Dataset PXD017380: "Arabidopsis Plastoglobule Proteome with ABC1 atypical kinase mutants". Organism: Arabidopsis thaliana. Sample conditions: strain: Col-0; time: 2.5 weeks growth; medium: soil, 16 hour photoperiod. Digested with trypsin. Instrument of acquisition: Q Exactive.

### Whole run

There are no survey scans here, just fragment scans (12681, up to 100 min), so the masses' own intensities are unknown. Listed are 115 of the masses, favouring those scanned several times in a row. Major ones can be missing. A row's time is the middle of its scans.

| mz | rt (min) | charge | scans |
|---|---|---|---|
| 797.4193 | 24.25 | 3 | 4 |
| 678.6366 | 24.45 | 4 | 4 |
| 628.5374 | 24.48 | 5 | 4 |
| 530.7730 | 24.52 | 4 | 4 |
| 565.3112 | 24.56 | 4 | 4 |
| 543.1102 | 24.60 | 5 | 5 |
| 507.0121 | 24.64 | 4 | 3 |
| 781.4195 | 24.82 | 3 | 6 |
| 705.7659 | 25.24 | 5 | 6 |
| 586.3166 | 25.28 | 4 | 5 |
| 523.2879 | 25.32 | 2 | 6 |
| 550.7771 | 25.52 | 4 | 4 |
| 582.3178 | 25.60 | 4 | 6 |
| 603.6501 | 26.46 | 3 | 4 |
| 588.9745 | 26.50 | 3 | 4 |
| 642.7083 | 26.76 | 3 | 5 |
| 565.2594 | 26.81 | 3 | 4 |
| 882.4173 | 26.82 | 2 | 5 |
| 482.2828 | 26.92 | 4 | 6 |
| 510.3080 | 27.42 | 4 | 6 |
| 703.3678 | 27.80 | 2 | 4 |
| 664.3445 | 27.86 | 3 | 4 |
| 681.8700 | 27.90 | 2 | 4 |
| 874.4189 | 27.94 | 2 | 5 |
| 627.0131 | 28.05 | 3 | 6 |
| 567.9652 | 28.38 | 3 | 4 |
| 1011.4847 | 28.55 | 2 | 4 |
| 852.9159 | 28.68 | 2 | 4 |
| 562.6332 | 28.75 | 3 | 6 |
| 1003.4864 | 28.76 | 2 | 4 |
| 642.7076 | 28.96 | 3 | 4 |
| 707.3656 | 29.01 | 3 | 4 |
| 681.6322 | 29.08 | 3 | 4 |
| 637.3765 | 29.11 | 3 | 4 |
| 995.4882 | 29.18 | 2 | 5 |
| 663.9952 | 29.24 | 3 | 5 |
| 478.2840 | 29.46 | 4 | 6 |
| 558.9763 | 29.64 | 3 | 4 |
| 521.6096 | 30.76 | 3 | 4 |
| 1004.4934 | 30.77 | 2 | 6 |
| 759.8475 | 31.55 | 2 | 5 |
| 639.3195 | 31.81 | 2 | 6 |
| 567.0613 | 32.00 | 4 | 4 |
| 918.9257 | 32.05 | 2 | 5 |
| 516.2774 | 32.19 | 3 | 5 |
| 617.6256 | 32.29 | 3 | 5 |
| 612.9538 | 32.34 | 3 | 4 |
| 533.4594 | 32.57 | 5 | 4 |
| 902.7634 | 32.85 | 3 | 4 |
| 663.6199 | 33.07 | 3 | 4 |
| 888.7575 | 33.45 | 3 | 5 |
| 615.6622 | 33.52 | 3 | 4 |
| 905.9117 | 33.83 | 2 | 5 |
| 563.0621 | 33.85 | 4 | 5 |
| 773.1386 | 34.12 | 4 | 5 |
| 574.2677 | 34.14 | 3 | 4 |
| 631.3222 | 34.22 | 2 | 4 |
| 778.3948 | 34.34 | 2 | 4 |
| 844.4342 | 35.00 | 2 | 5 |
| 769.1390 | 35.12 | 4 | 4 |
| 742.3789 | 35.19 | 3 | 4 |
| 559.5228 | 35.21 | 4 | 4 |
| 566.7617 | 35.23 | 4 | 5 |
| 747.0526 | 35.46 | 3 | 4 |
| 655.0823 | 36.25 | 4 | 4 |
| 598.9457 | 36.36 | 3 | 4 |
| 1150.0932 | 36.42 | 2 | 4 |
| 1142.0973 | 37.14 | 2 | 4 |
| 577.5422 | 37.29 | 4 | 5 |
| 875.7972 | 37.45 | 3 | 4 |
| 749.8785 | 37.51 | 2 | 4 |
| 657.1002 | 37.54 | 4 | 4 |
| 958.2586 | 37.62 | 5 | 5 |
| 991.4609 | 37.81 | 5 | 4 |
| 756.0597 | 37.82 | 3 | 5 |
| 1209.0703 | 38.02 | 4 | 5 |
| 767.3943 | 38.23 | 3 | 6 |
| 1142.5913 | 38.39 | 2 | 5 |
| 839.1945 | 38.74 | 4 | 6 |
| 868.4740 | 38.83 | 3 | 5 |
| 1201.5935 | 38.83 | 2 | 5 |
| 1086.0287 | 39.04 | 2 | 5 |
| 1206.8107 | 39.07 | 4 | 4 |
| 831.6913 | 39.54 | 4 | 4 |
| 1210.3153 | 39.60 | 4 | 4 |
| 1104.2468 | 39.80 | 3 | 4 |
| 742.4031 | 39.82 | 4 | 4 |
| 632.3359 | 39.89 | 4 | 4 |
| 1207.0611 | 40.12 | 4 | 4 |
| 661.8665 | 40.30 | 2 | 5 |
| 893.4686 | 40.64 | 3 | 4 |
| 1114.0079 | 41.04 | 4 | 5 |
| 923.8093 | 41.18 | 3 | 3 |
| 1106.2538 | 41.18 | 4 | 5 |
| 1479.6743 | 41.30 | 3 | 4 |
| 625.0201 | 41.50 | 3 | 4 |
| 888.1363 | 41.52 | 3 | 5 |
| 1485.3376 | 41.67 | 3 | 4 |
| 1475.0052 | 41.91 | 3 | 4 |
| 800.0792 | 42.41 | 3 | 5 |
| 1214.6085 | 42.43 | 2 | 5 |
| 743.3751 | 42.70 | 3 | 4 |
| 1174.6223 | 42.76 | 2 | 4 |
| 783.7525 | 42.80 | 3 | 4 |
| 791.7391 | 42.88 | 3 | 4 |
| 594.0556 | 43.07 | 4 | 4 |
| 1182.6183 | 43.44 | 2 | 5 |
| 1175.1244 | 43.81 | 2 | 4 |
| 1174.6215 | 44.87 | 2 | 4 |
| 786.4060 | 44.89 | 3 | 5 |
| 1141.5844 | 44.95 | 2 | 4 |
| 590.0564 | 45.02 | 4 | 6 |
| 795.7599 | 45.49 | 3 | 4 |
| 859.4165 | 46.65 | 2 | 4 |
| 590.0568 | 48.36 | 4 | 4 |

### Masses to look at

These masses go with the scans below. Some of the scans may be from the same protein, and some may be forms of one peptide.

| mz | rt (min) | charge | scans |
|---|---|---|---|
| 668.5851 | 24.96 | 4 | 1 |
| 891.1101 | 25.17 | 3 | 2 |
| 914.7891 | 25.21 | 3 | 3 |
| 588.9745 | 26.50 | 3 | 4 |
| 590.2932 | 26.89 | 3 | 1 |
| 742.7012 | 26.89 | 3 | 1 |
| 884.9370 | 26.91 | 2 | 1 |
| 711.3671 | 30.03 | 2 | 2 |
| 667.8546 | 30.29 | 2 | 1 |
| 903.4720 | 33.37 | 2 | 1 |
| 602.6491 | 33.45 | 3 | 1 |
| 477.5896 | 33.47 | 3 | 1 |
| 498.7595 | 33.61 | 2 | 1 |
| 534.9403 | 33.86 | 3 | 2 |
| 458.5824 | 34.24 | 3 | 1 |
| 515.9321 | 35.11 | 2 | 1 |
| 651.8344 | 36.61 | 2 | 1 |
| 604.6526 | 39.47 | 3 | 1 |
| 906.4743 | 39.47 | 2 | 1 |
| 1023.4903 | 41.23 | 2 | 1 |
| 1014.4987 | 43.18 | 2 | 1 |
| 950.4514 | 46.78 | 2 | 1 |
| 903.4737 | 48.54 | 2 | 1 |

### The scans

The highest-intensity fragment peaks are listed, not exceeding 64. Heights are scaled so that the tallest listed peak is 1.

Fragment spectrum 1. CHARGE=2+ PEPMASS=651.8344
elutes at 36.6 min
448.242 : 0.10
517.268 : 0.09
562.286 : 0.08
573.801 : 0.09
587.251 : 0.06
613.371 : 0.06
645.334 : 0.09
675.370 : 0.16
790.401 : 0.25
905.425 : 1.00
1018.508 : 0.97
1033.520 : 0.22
Peaks accounted for: 448.24 is y4, 562.29 is y5, 675.37 is y6, 790.40 is y7, 905.43 is y8, 1018.51 is y9
Top candidate: GNILDDLNEATK [almost certain]

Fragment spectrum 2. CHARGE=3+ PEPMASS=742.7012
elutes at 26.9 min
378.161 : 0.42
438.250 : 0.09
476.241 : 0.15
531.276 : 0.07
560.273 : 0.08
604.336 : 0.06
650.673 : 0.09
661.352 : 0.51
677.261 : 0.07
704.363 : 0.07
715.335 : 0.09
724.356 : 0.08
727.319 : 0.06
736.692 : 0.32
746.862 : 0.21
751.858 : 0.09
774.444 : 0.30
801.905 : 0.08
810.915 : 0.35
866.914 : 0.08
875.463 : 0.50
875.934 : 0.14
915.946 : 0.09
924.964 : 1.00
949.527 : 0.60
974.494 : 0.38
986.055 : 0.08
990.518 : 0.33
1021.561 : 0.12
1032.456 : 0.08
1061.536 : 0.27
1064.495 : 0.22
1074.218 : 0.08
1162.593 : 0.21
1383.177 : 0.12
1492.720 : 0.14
Peaks accounted for: 476.24 is y4, 604.34 is y5, 661.35 is y6, 774.44 is y7, 438.25 is y8++, 990.52 is y9, 1061.54 is y10, 531.28 is y10++, 1162.59 is y11, 1492.72 is y14, 746.86 is y14++, 810.92 is y15++, 924.96 is y17++, 974.49 is y18++, 704.36 is y19+++, 378.16 is b3, 1064.50 is b9, 875.93 is b16++, 801.91 is y15-H2O++, 915.95 is y17-H2O++, 866.91 is b16-H2O++, 736.69 is parent-H2O+++
Top candidate: DYVVEKNSETADTLGKEAEK [almost certain]

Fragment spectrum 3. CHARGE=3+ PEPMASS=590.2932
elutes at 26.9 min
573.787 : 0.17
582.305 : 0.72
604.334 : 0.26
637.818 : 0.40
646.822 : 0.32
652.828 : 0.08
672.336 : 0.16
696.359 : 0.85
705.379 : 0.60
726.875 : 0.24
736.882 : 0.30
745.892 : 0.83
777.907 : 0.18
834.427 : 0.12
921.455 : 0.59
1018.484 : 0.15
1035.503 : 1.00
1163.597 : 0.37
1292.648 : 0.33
Against scan 2, this peptide measures about 457.22 Da lighter. Moved by the same mass, divided by the ion's charge: scan 2's y11 to 705.38 (y7 here), y14 to 1035.50 (y10 here), y15++ to 582.31 (y11++ here), y17++ to 696.36 (y13++ here), y18++ to 745.89 (y14++ here).
Peaks accounted for: 604.33 is y6, 705.38 is y7, 834.43 is y8, 921.46 is y9, 1035.50 is y10, 1163.60 is y11, 582.31 is y11++, 1292.65 is y12, 646.82 is y12++, 696.36 is y13++, 745.89 is y14++, 1018.48 is y10-NH3, 573.79 is y11-NH3++, 637.82 is y12-H2O++, 736.88 is y14-H2O++
Top candidate: DYVVEKNSETADTLGK [almost certain]

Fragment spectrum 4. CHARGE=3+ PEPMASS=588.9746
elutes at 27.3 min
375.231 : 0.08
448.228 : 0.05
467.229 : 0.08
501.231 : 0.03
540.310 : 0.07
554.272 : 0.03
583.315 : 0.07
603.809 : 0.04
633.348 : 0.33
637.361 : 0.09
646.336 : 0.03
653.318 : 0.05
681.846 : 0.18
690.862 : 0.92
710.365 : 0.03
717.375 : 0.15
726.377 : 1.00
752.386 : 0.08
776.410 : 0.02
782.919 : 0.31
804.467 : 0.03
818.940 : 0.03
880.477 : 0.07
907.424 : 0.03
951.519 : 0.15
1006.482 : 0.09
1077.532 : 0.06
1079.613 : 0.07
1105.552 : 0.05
Peaks accounted for: 375.23 is y3, 637.36 is y5, 752.39 is y6, 880.48 is y7, 951.52 is y8, 1079.61 is y9, 540.31 is y9++, 633.35 is y11++, 690.86 is y12++, 726.38 is y13++, 782.92 is y14++, 681.85 is y12-H2O++, 717.38 is y13-H2O++
Top candidate: EALADGEKAKDYVVEK [almost certain]

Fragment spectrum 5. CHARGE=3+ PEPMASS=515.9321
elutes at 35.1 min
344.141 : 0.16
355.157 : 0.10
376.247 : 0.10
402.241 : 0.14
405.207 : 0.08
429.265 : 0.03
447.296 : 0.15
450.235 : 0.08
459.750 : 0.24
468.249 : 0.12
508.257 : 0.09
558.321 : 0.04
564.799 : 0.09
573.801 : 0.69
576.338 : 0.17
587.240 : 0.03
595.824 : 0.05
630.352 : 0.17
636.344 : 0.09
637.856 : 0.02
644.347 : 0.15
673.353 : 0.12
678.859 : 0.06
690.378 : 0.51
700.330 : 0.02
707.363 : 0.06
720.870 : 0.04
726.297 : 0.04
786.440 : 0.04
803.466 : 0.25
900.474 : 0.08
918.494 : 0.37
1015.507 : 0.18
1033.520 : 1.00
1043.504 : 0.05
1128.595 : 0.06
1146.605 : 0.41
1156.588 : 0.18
Peaks accounted for: 447.30 is y4, 576.34 is y5, 690.38 is y6, 803.47 is y7, 402.24 is y7++, 918.49 is y8, 459.75 is y8++, 1033.52 is y9, 1146.61 is y10, 573.80 is y10++, 630.35 is y11++, 558.32 is y5-H2O, 673.35 is y6-NH3, 786.44 is y7-NH3, 900.47 is y8-H2O, 1015.51 is y9-H2O, 508.26 is y9-H2O++, 1128.60 is y10-H2O, 564.80 is y10-H2O++, 678.86 is y12-NH3++, 707.36 is y13-NH3++, 726.30 is b7-NH3
Top candidate: DGNILDDLNEATKK [almost certain]

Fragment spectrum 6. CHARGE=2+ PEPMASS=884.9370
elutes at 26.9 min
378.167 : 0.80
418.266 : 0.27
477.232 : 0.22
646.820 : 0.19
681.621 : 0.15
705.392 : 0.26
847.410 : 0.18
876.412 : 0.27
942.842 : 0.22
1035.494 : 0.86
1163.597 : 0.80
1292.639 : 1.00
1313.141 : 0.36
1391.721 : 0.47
The same neutral mass as scan 3, at another charge and at about the same time. The peaks in common include that scan's y10, y11, y12 and y12++.
Peaks accounted for: 418.27 is y4, 1035.49 is y10, 1163.60 is y11, 1292.64 is y12, 646.82 is y12++, 1391.72 is y13, 378.17 is b3, 477.23 is b4, 876.41 is parent-NH3++
Top candidate: DYVVEKNSETADTLGK [highly likely]

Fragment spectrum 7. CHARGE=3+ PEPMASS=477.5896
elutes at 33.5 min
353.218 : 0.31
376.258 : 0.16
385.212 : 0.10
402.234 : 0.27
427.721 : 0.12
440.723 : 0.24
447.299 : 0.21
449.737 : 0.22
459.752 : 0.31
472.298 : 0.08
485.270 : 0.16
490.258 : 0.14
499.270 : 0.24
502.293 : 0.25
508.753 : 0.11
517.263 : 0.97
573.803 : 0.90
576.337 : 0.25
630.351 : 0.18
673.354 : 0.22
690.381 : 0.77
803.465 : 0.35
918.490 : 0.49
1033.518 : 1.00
Compared with scan 5, this peptide measures about 115.03 Da lighter. Shared peaks include that scan's y6, y7, y7++, y8, y8++, y9, y10++ and y11++.
Peaks accounted for: 376.26 is y3, 447.30 is y4, 576.34 is y5, 690.38 is y6, 803.47 is y7, 402.23 is y7++, 918.49 is y8, 459.75 is y8++, 1033.52 is y9, 517.26 is y9++, 573.80 is y10++, 630.35 is y11++, 673.35 is y6-NH3, 508.75 is y9-NH3++
Top candidate: GNILDDLNEATKK [almost certain]

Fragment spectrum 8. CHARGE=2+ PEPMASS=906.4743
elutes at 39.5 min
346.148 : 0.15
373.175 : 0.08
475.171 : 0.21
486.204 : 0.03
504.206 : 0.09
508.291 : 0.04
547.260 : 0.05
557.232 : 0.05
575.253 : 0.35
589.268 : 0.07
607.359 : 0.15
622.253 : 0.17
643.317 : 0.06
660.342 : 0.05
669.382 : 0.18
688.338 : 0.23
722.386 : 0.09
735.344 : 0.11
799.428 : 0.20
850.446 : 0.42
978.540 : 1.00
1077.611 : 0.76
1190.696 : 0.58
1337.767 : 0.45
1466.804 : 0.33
Peaks accounted for: 508.29 is y4, 607.36 is y5, 722.39 is y6, 850.45 is y7, 978.54 is y8, 1077.61 is y9, 1190.70 is y10, 1337.77 is y11, 669.38 is y11++, 1466.80 is y12, 799.43 is y13++, 346.15 is b3, 622.25 is b5, 735.34 is b6
Top candidate: DVMEFLVKQDVVAYR [almost certain]

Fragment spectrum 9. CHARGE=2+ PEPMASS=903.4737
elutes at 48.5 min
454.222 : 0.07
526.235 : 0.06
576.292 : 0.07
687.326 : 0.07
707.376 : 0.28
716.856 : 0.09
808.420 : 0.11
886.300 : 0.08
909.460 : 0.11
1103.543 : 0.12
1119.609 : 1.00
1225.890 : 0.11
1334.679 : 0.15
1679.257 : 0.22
Peaks accounted for: 707.38 is y6, 808.42 is y7, 909.46 is y8, 1119.61 is y10, 1334.68 is y12, 687.33 is b7, 454.22 is b5-H2O
Top candidate: PSLSSSQPLTTPFTQSK [highly likely]

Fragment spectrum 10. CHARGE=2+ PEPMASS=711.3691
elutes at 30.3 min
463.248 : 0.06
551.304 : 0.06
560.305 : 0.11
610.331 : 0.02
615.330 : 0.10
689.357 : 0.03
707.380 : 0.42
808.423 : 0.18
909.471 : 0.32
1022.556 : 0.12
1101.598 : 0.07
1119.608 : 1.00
Against scan 9, the neutral mass is about 384.21 Da lighter. The peaks in common include scan 9's y6, y7, y8 and y10.
Peaks accounted for: 463.25 is y4, 610.33 is y5, 707.38 is y6, 808.42 is y7, 909.47 is y8, 1022.56 is y9, 1119.61 is y10, 560.31 is y10++, 689.36 is y6-H2O, 1101.60 is y10-H2O, 551.30 is y10-H2O++, 615.33 is y11-H2O++
Top candidate: SSQPLTTPFTQSK [almost certain]

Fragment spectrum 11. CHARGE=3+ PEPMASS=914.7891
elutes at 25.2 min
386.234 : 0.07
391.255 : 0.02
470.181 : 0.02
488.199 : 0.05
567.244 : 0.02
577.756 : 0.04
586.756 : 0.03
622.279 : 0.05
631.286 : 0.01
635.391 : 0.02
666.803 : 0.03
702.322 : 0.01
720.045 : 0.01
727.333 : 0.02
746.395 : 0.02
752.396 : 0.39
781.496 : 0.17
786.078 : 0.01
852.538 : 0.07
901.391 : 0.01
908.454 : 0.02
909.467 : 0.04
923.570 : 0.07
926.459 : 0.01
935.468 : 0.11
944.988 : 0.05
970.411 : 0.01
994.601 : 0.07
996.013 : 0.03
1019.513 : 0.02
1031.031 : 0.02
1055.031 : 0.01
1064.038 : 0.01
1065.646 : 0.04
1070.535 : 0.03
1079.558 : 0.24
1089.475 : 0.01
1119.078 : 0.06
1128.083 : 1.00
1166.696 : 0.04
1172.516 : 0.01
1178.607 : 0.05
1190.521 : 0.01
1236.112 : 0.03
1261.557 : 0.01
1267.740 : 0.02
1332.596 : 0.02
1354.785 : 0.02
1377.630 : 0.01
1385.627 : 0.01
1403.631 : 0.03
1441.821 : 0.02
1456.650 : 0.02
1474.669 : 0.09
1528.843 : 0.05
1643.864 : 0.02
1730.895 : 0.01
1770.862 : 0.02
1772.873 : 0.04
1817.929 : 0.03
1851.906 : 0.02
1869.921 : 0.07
Peaks accounted for: 781.50 is y8, 391.26 is y8++, 852.54 is y9, 923.57 is y10, 994.60 is y11, 1065.65 is y12, 1166.70 is y13, 1267.74 is y14, 1354.79 is y15, 1528.84 is y17, 1643.86 is y18, 1730.90 is y19, 1817.93 is y20, 909.47 is y20++, 944.99 is y21++, 1031.03 is y23++, 1079.56 is y24++, 1128.08 is y25++, 1178.61 is y26++, 1236.11 is y27++, 488.20 is b5, 1119.08 is y25-H2O++, 567.24 is b6-H2O
Top candidate: AAEDTPPATASSDSSSTTAAAAPAKVPAAK [almost certain]

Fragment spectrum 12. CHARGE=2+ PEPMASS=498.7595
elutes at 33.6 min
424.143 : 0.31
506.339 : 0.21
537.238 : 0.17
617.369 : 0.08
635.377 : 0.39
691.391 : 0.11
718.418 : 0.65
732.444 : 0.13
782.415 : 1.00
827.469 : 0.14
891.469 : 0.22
Peaks accounted for: 506.34 is y4, 635.38 is y5, 782.42 is y6, 617.37 is y5-H2O, 718.42 is y6-CH4SO, 537.24 is int M[Oxidation]EFL
Top candidate: DVM[Oxidation]EFLVK [highly likely]

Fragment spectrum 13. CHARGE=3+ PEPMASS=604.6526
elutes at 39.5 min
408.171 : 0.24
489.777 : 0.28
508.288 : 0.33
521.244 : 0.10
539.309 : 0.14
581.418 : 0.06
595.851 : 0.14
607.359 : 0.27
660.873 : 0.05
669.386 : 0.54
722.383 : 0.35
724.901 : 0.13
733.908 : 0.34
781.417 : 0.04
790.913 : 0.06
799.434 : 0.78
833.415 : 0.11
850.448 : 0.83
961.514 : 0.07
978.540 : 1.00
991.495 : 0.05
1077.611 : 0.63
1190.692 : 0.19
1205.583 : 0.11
Same neutral mass as scan 8, at another charge and at about the same time. Shared peaks include that scan's y5, y6, y7, y8, y9, y10, y11++ and y13++.
Peaks accounted for: 508.29 is y4, 607.36 is y5, 722.38 is y6, 850.45 is y7, 978.54 is y8, 489.78 is y8++, 1077.61 is y9, 539.31 is y9++, 1190.69 is y10, 595.85 is y10++, 669.39 is y11++, 733.91 is y12++, 799.43 is y13++, 1205.58 is b10, 833.42 is y7-NH3, 961.51 is y8-NH3, 660.87 is y11-NH3++, 724.90 is y12-H2O++, 790.91 is y13-NH3++, 521.24 is int MEFL
Top candidate: DVMEFLVKQDVVAYR [almost certain]

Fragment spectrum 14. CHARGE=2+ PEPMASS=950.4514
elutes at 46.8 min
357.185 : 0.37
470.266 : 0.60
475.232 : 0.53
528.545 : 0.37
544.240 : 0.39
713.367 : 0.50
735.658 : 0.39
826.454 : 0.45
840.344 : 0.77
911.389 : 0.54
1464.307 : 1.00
Peaks accounted for: 840.34 is y7, 911.39 is y8, 470.27 is b4, 826.45 is b7
Top candidate: LIDQLGWYAPTFESME [highly likely]

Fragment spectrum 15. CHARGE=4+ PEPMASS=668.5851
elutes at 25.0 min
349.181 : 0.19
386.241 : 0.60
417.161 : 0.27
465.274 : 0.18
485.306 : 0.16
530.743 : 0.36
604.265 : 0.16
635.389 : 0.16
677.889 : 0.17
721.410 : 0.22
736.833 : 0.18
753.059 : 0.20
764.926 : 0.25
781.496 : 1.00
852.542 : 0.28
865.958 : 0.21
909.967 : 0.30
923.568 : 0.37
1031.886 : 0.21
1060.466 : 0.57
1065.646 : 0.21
Against scan 11, this peptide measures about 71.03 Da lighter. Shared peaks include scan 11's y8, y9, y10 and y12. Shifted by that mass: that scan's b5 to 417.16 (b4 here).
Peaks accounted for: 386.24 is y4, 485.31 is y5, 781.50 is y8, 852.54 is y9, 923.57 is y10, 1065.65 is y12, 677.89 is y15++, 721.41 is y16++, 764.93 is y17++, 865.96 is y19++, 417.16 is b4
Top candidate: AEDTPPATASSDSSSTTAAAAPAKVPAAK [highly likely]

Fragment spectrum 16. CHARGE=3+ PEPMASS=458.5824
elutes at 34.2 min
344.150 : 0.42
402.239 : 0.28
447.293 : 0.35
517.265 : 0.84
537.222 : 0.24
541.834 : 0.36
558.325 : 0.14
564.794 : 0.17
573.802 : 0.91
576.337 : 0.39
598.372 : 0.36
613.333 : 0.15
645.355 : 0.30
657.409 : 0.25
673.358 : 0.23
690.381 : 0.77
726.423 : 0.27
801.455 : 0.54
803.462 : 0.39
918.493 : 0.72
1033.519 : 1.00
Against scan 7, this peptide measures about 57.02 Da lighter. Recurring here: scan 7's y5, y6, y7, y7++, y8, y9, y9++ and y10++.
Peaks accounted for: 447.29 is y4, 576.34 is y5, 690.38 is y6, 803.46 is y7, 402.24 is y7++, 918.49 is y8, 1033.52 is y9, 517.27 is y9++, 573.80 is y10++, 558.33 is y5-H2O, 673.36 is y6-NH3, 564.79 is y10-H2O++
Top candidate: NILDDLNEATKK [almost certain]

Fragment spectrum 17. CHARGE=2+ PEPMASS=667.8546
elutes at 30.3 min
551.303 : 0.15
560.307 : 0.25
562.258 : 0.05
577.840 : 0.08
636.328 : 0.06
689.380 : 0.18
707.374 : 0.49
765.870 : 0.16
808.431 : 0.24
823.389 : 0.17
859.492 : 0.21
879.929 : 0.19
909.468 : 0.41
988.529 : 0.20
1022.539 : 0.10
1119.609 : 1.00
Compared with scan 10, this peptide measures about 87.03 Da lighter. The peaks in common include that scan's y6, y7, y8, y10 and y10++.
Peaks accounted for: 707.37 is y6, 808.43 is y7, 909.47 is y8, 1119.61 is y10, 560.31 is y10++, 551.30 is y10-H2O++
Top candidate: SQPLTTPFTQSK [highly likely]

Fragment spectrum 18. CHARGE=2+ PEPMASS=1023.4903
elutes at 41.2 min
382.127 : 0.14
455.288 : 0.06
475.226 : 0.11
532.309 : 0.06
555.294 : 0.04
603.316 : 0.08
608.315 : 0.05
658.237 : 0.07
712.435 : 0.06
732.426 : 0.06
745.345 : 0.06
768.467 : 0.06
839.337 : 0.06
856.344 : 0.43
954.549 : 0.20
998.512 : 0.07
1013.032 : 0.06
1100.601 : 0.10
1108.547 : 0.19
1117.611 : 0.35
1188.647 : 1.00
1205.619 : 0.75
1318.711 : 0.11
Peaks accounted for: 382.13 is y3, 658.24 is y5, 856.34 is y7, 768.47 is b7, 954.55 is b8, 1117.61 is b9, 1188.65 is b10
Top candidate: KLIDQLGWYAPTFESM[Oxidation]E via the M+2 peak [more likely than not]

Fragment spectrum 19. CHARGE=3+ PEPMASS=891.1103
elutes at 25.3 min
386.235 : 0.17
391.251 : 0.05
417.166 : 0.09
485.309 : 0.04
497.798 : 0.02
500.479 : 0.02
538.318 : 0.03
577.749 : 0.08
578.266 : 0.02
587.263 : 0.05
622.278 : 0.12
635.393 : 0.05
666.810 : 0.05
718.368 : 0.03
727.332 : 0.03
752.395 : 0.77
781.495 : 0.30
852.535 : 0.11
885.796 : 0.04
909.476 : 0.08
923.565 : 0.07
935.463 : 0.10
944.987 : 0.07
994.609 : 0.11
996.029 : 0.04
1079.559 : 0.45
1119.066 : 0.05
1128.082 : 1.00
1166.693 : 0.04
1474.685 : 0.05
Same neutral mass as scan 15, in a different charge state and at about the same time. Shared peaks include scan 15's b4, y5, y8, y9 and y10.
Peaks accounted for: 485.31 is y5, 781.50 is y8, 391.25 is y8++, 852.54 is y9, 923.57 is y10, 994.61 is y11, 1166.69 is y13, 909.48 is y20++, 944.99 is y21++, 1079.56 is y24++, 1128.08 is y25++, 417.17 is b4, 1119.07 is y25-H2O++
Top candidate: AEDTPPATASSDSSSTTAAAAPAKVPAAK [highly likely]

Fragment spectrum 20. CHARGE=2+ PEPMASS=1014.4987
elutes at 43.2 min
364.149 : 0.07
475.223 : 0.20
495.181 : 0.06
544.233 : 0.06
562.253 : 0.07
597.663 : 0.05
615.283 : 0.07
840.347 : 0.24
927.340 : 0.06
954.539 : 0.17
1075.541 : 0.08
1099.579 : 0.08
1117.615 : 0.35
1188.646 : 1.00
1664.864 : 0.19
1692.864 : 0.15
Peaks accounted for: 495.18 is y4, 840.35 is y7, 954.54 is b8, 1117.62 is b9, 1188.65 is b10, 1099.58 is b9-H2O, 364.15 is int FES, 475.22 is int PTFE, 562.25 is int PTFES
Top candidate: KLIDQLGWYAPTFESME [highly likely]

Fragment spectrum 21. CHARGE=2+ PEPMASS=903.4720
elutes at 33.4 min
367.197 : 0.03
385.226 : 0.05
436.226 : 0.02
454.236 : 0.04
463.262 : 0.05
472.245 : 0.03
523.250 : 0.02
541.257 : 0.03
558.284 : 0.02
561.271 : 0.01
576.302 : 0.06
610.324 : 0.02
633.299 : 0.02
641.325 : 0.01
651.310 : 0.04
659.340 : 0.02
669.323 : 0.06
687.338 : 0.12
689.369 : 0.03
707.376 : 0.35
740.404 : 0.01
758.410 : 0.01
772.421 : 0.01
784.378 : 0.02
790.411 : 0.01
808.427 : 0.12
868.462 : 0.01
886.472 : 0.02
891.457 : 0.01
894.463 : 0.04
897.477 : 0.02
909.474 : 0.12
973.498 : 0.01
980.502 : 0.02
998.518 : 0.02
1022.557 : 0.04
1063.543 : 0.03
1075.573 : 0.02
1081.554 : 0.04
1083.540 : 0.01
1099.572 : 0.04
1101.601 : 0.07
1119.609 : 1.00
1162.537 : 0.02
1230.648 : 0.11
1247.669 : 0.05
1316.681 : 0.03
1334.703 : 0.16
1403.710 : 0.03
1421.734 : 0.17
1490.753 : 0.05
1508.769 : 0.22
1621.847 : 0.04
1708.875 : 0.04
The same precursor as scan 9, but 15 min earlier. Recurring here: scan 9's b7, y6, y7, y8, y10 and y12.
Peaks accounted for: 610.32 is y5, 707.38 is y6, 808.43 is y7, 909.47 is y8, 1022.56 is y9, 1119.61 is y10, 1247.67 is y11, 1334.70 is y12, 1421.73 is y13, 1508.77 is y14, 1621.85 is y15, 1708.88 is y16, 472.25 is b5, 687.34 is b7, 784.38 is b8, 897.48 is b9, 998.52 is b10, 1099.57 is b11, 689.37 is y6-H2O, 790.41 is y7-H2O, 891.46 is y8-H2O, 1101.60 is y10-H2O, 1230.65 is y11-NH3, 1316.68 is y12-H2O, 659.34 is y12-NH3++, 1403.71 is y13-H2O, 1490.75 is y14-H2O, 367.20 is b4-H2O, 454.24 is b5-H2O, 541.26 is b6-H2O, 669.32 is b7-H2O, 980.50 is b10-H2O, 1081.55 is b11-H2O, 894.46 is parent-H2O++, 561.27 is int PFTQS
Top candidate: PSLSSSQPLTTPFTQSK [almost certain]

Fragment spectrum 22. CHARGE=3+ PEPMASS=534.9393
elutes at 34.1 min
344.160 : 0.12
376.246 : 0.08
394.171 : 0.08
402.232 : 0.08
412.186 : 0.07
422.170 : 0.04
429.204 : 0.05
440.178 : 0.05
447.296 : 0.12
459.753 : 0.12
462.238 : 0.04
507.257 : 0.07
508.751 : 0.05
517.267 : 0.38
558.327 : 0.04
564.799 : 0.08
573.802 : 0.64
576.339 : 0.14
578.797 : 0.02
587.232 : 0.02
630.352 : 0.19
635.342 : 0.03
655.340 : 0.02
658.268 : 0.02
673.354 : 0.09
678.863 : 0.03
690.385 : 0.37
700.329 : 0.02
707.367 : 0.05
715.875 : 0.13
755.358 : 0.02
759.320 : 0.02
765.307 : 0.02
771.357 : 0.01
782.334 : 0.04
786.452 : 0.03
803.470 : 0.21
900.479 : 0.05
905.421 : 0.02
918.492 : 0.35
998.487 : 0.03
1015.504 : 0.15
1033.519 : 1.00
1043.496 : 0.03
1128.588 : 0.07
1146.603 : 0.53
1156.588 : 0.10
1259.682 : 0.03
Relative to scan 5, this peptide measures about 57.02 Da heavier. The peaks in common include that scan's y7, y7++, y8, y8++, y9, y10, y10++ and y11++.
Peaks accounted for: 447.30 is y4, 576.34 is y5, 690.39 is y6, 803.47 is y7, 402.23 is y7++, 918.49 is y8, 459.75 is y8++, 1033.52 is y9, 517.27 is y9++, 1146.60 is y10, 573.80 is y10++, 1259.68 is y11, 630.35 is y11++, 715.88 is y13++, 558.33 is y5-H2O, 673.35 is y6-NH3, 900.48 is y8-H2O, 1015.50 is y9-H2O, 508.75 is y9-NH3++, 1128.59 is y10-H2O, 564.80 is y10-H2O++, 678.86 is y12-NH3++, 707.37 is y13-NH3++, 440.18 is b5-NH3, 782.33 is b8-H2O
Top candidate: GDGNILDDLNEATKK [almost certain]

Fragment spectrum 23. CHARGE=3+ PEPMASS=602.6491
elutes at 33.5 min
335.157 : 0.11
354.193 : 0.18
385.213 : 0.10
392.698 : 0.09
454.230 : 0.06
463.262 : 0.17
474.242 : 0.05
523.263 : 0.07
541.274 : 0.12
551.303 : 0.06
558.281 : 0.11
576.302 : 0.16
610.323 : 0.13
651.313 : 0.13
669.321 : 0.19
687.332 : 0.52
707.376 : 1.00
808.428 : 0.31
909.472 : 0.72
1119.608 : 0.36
Same neutral mass as scan 21, in a different charge state and at about the same time. Shared peaks include scan 21's b7, y5, y6, y7, y8 and y10.
Peaks accounted for: 463.26 is y4, 610.32 is y5, 707.38 is y6, 354.19 is y6++, 808.43 is y7, 909.47 is y8, 1119.61 is y10, 385.21 is b4, 687.33 is b7, 551.30 is y10-H2O++, 454.23 is b5-H2O, 541.27 is b6-H2O, 669.32 is b7-H2O
Top candidate: PSLSSSQPLTTPFTQSK [highly likely]

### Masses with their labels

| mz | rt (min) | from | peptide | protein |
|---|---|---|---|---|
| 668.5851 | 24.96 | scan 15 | AEDTPPATASSDSSSTTAAAAPAKVPAAK | PSAE2 |
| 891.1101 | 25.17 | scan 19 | AEDTPPATASSDSSSTTAAAAPAKVPAAK | PSAE2 |
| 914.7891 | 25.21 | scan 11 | AAEDTPPATASSDSSSTTAAAAPAKVPAAK | PSAE2 |
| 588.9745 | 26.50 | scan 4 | EALADGEKAKDYVVEK | COR15A |
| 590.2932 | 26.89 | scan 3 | DYVVEKNSETADTLGK | COR15A |
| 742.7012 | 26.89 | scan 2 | DYVVEKNSETADTLGKEAEK | COR15A |
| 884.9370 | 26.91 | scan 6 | DYVVEKNSETADTLGK | COR15A |
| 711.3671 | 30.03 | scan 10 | SSQPLTTPFTQSK | At4g24930 |
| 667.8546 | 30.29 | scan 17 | SQPLTTPFTQSK | At4g24930 |
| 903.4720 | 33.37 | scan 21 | PSLSSSQPLTTPFTQSK | At4g24930 |
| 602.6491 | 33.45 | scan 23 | PSLSSSQPLTTPFTQSK | At4g24930 |
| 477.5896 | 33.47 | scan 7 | GNILDDLNEATKK | COR15A (or a close relative) |
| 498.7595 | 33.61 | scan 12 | DVM[Oxidation]EFLVK | At4g24930 |
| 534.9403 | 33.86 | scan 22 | GDGNILDDLNEATKK | COR15A |
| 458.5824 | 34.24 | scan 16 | NILDDLNEATKK | COR15A (or a close relative) |
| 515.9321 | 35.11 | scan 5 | DGNILDDLNEATKK | COR15A (or a close relative) |
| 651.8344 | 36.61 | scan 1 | GNILDDLNEATK | COR15A (or a close relative) |
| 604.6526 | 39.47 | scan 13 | DVMEFLVKQDVVAYR | At4g24930 |
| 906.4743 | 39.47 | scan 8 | DVMEFLVKQDVVAYR | At4g24930 |
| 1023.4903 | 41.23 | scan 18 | KLIDQLGWYAPTFESM[Oxidation]E via the M+2 peak (uncertain) | At4g24930, if the peptide is right |
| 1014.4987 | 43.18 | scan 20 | KLIDQLGWYAPTFESME | At4g24930 |
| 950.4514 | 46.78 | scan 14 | LIDQLGWYAPTFESME | At4g24930 |
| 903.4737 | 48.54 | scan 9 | PSLSSSQPLTTPFTQSK | At4g24930 |

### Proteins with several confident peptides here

- Scans 1, 2, 3, 4, 5, 6, 7, 16 and 22: 8 peptides of Protein COLD-REGULATED 15A, chloroplastic (COR15A, Q42512). These scans cover residues 53-67 and 78-107 of its 139 residues. 4 of the peptides could also come from a close relative.
- Scans 8, 9, 10, 12, 13, 14, 17, 20, 21 and 23: 7 peptides of Thylakoid lumenal 17.9 kDa protein, chloroplastic (At4g24930, Q9SW33). These scans cover residues 65-81, 167-181 and 209-225 of its 225 residues. Scan 18 may belong here too.
- Scans 11, 15 and 19: 2 peptides of Photosystem I reaction center subunit IV B, chloroplastic (PSAE2, Q9S714). These scans cover residues 47-76 of its 145 residues.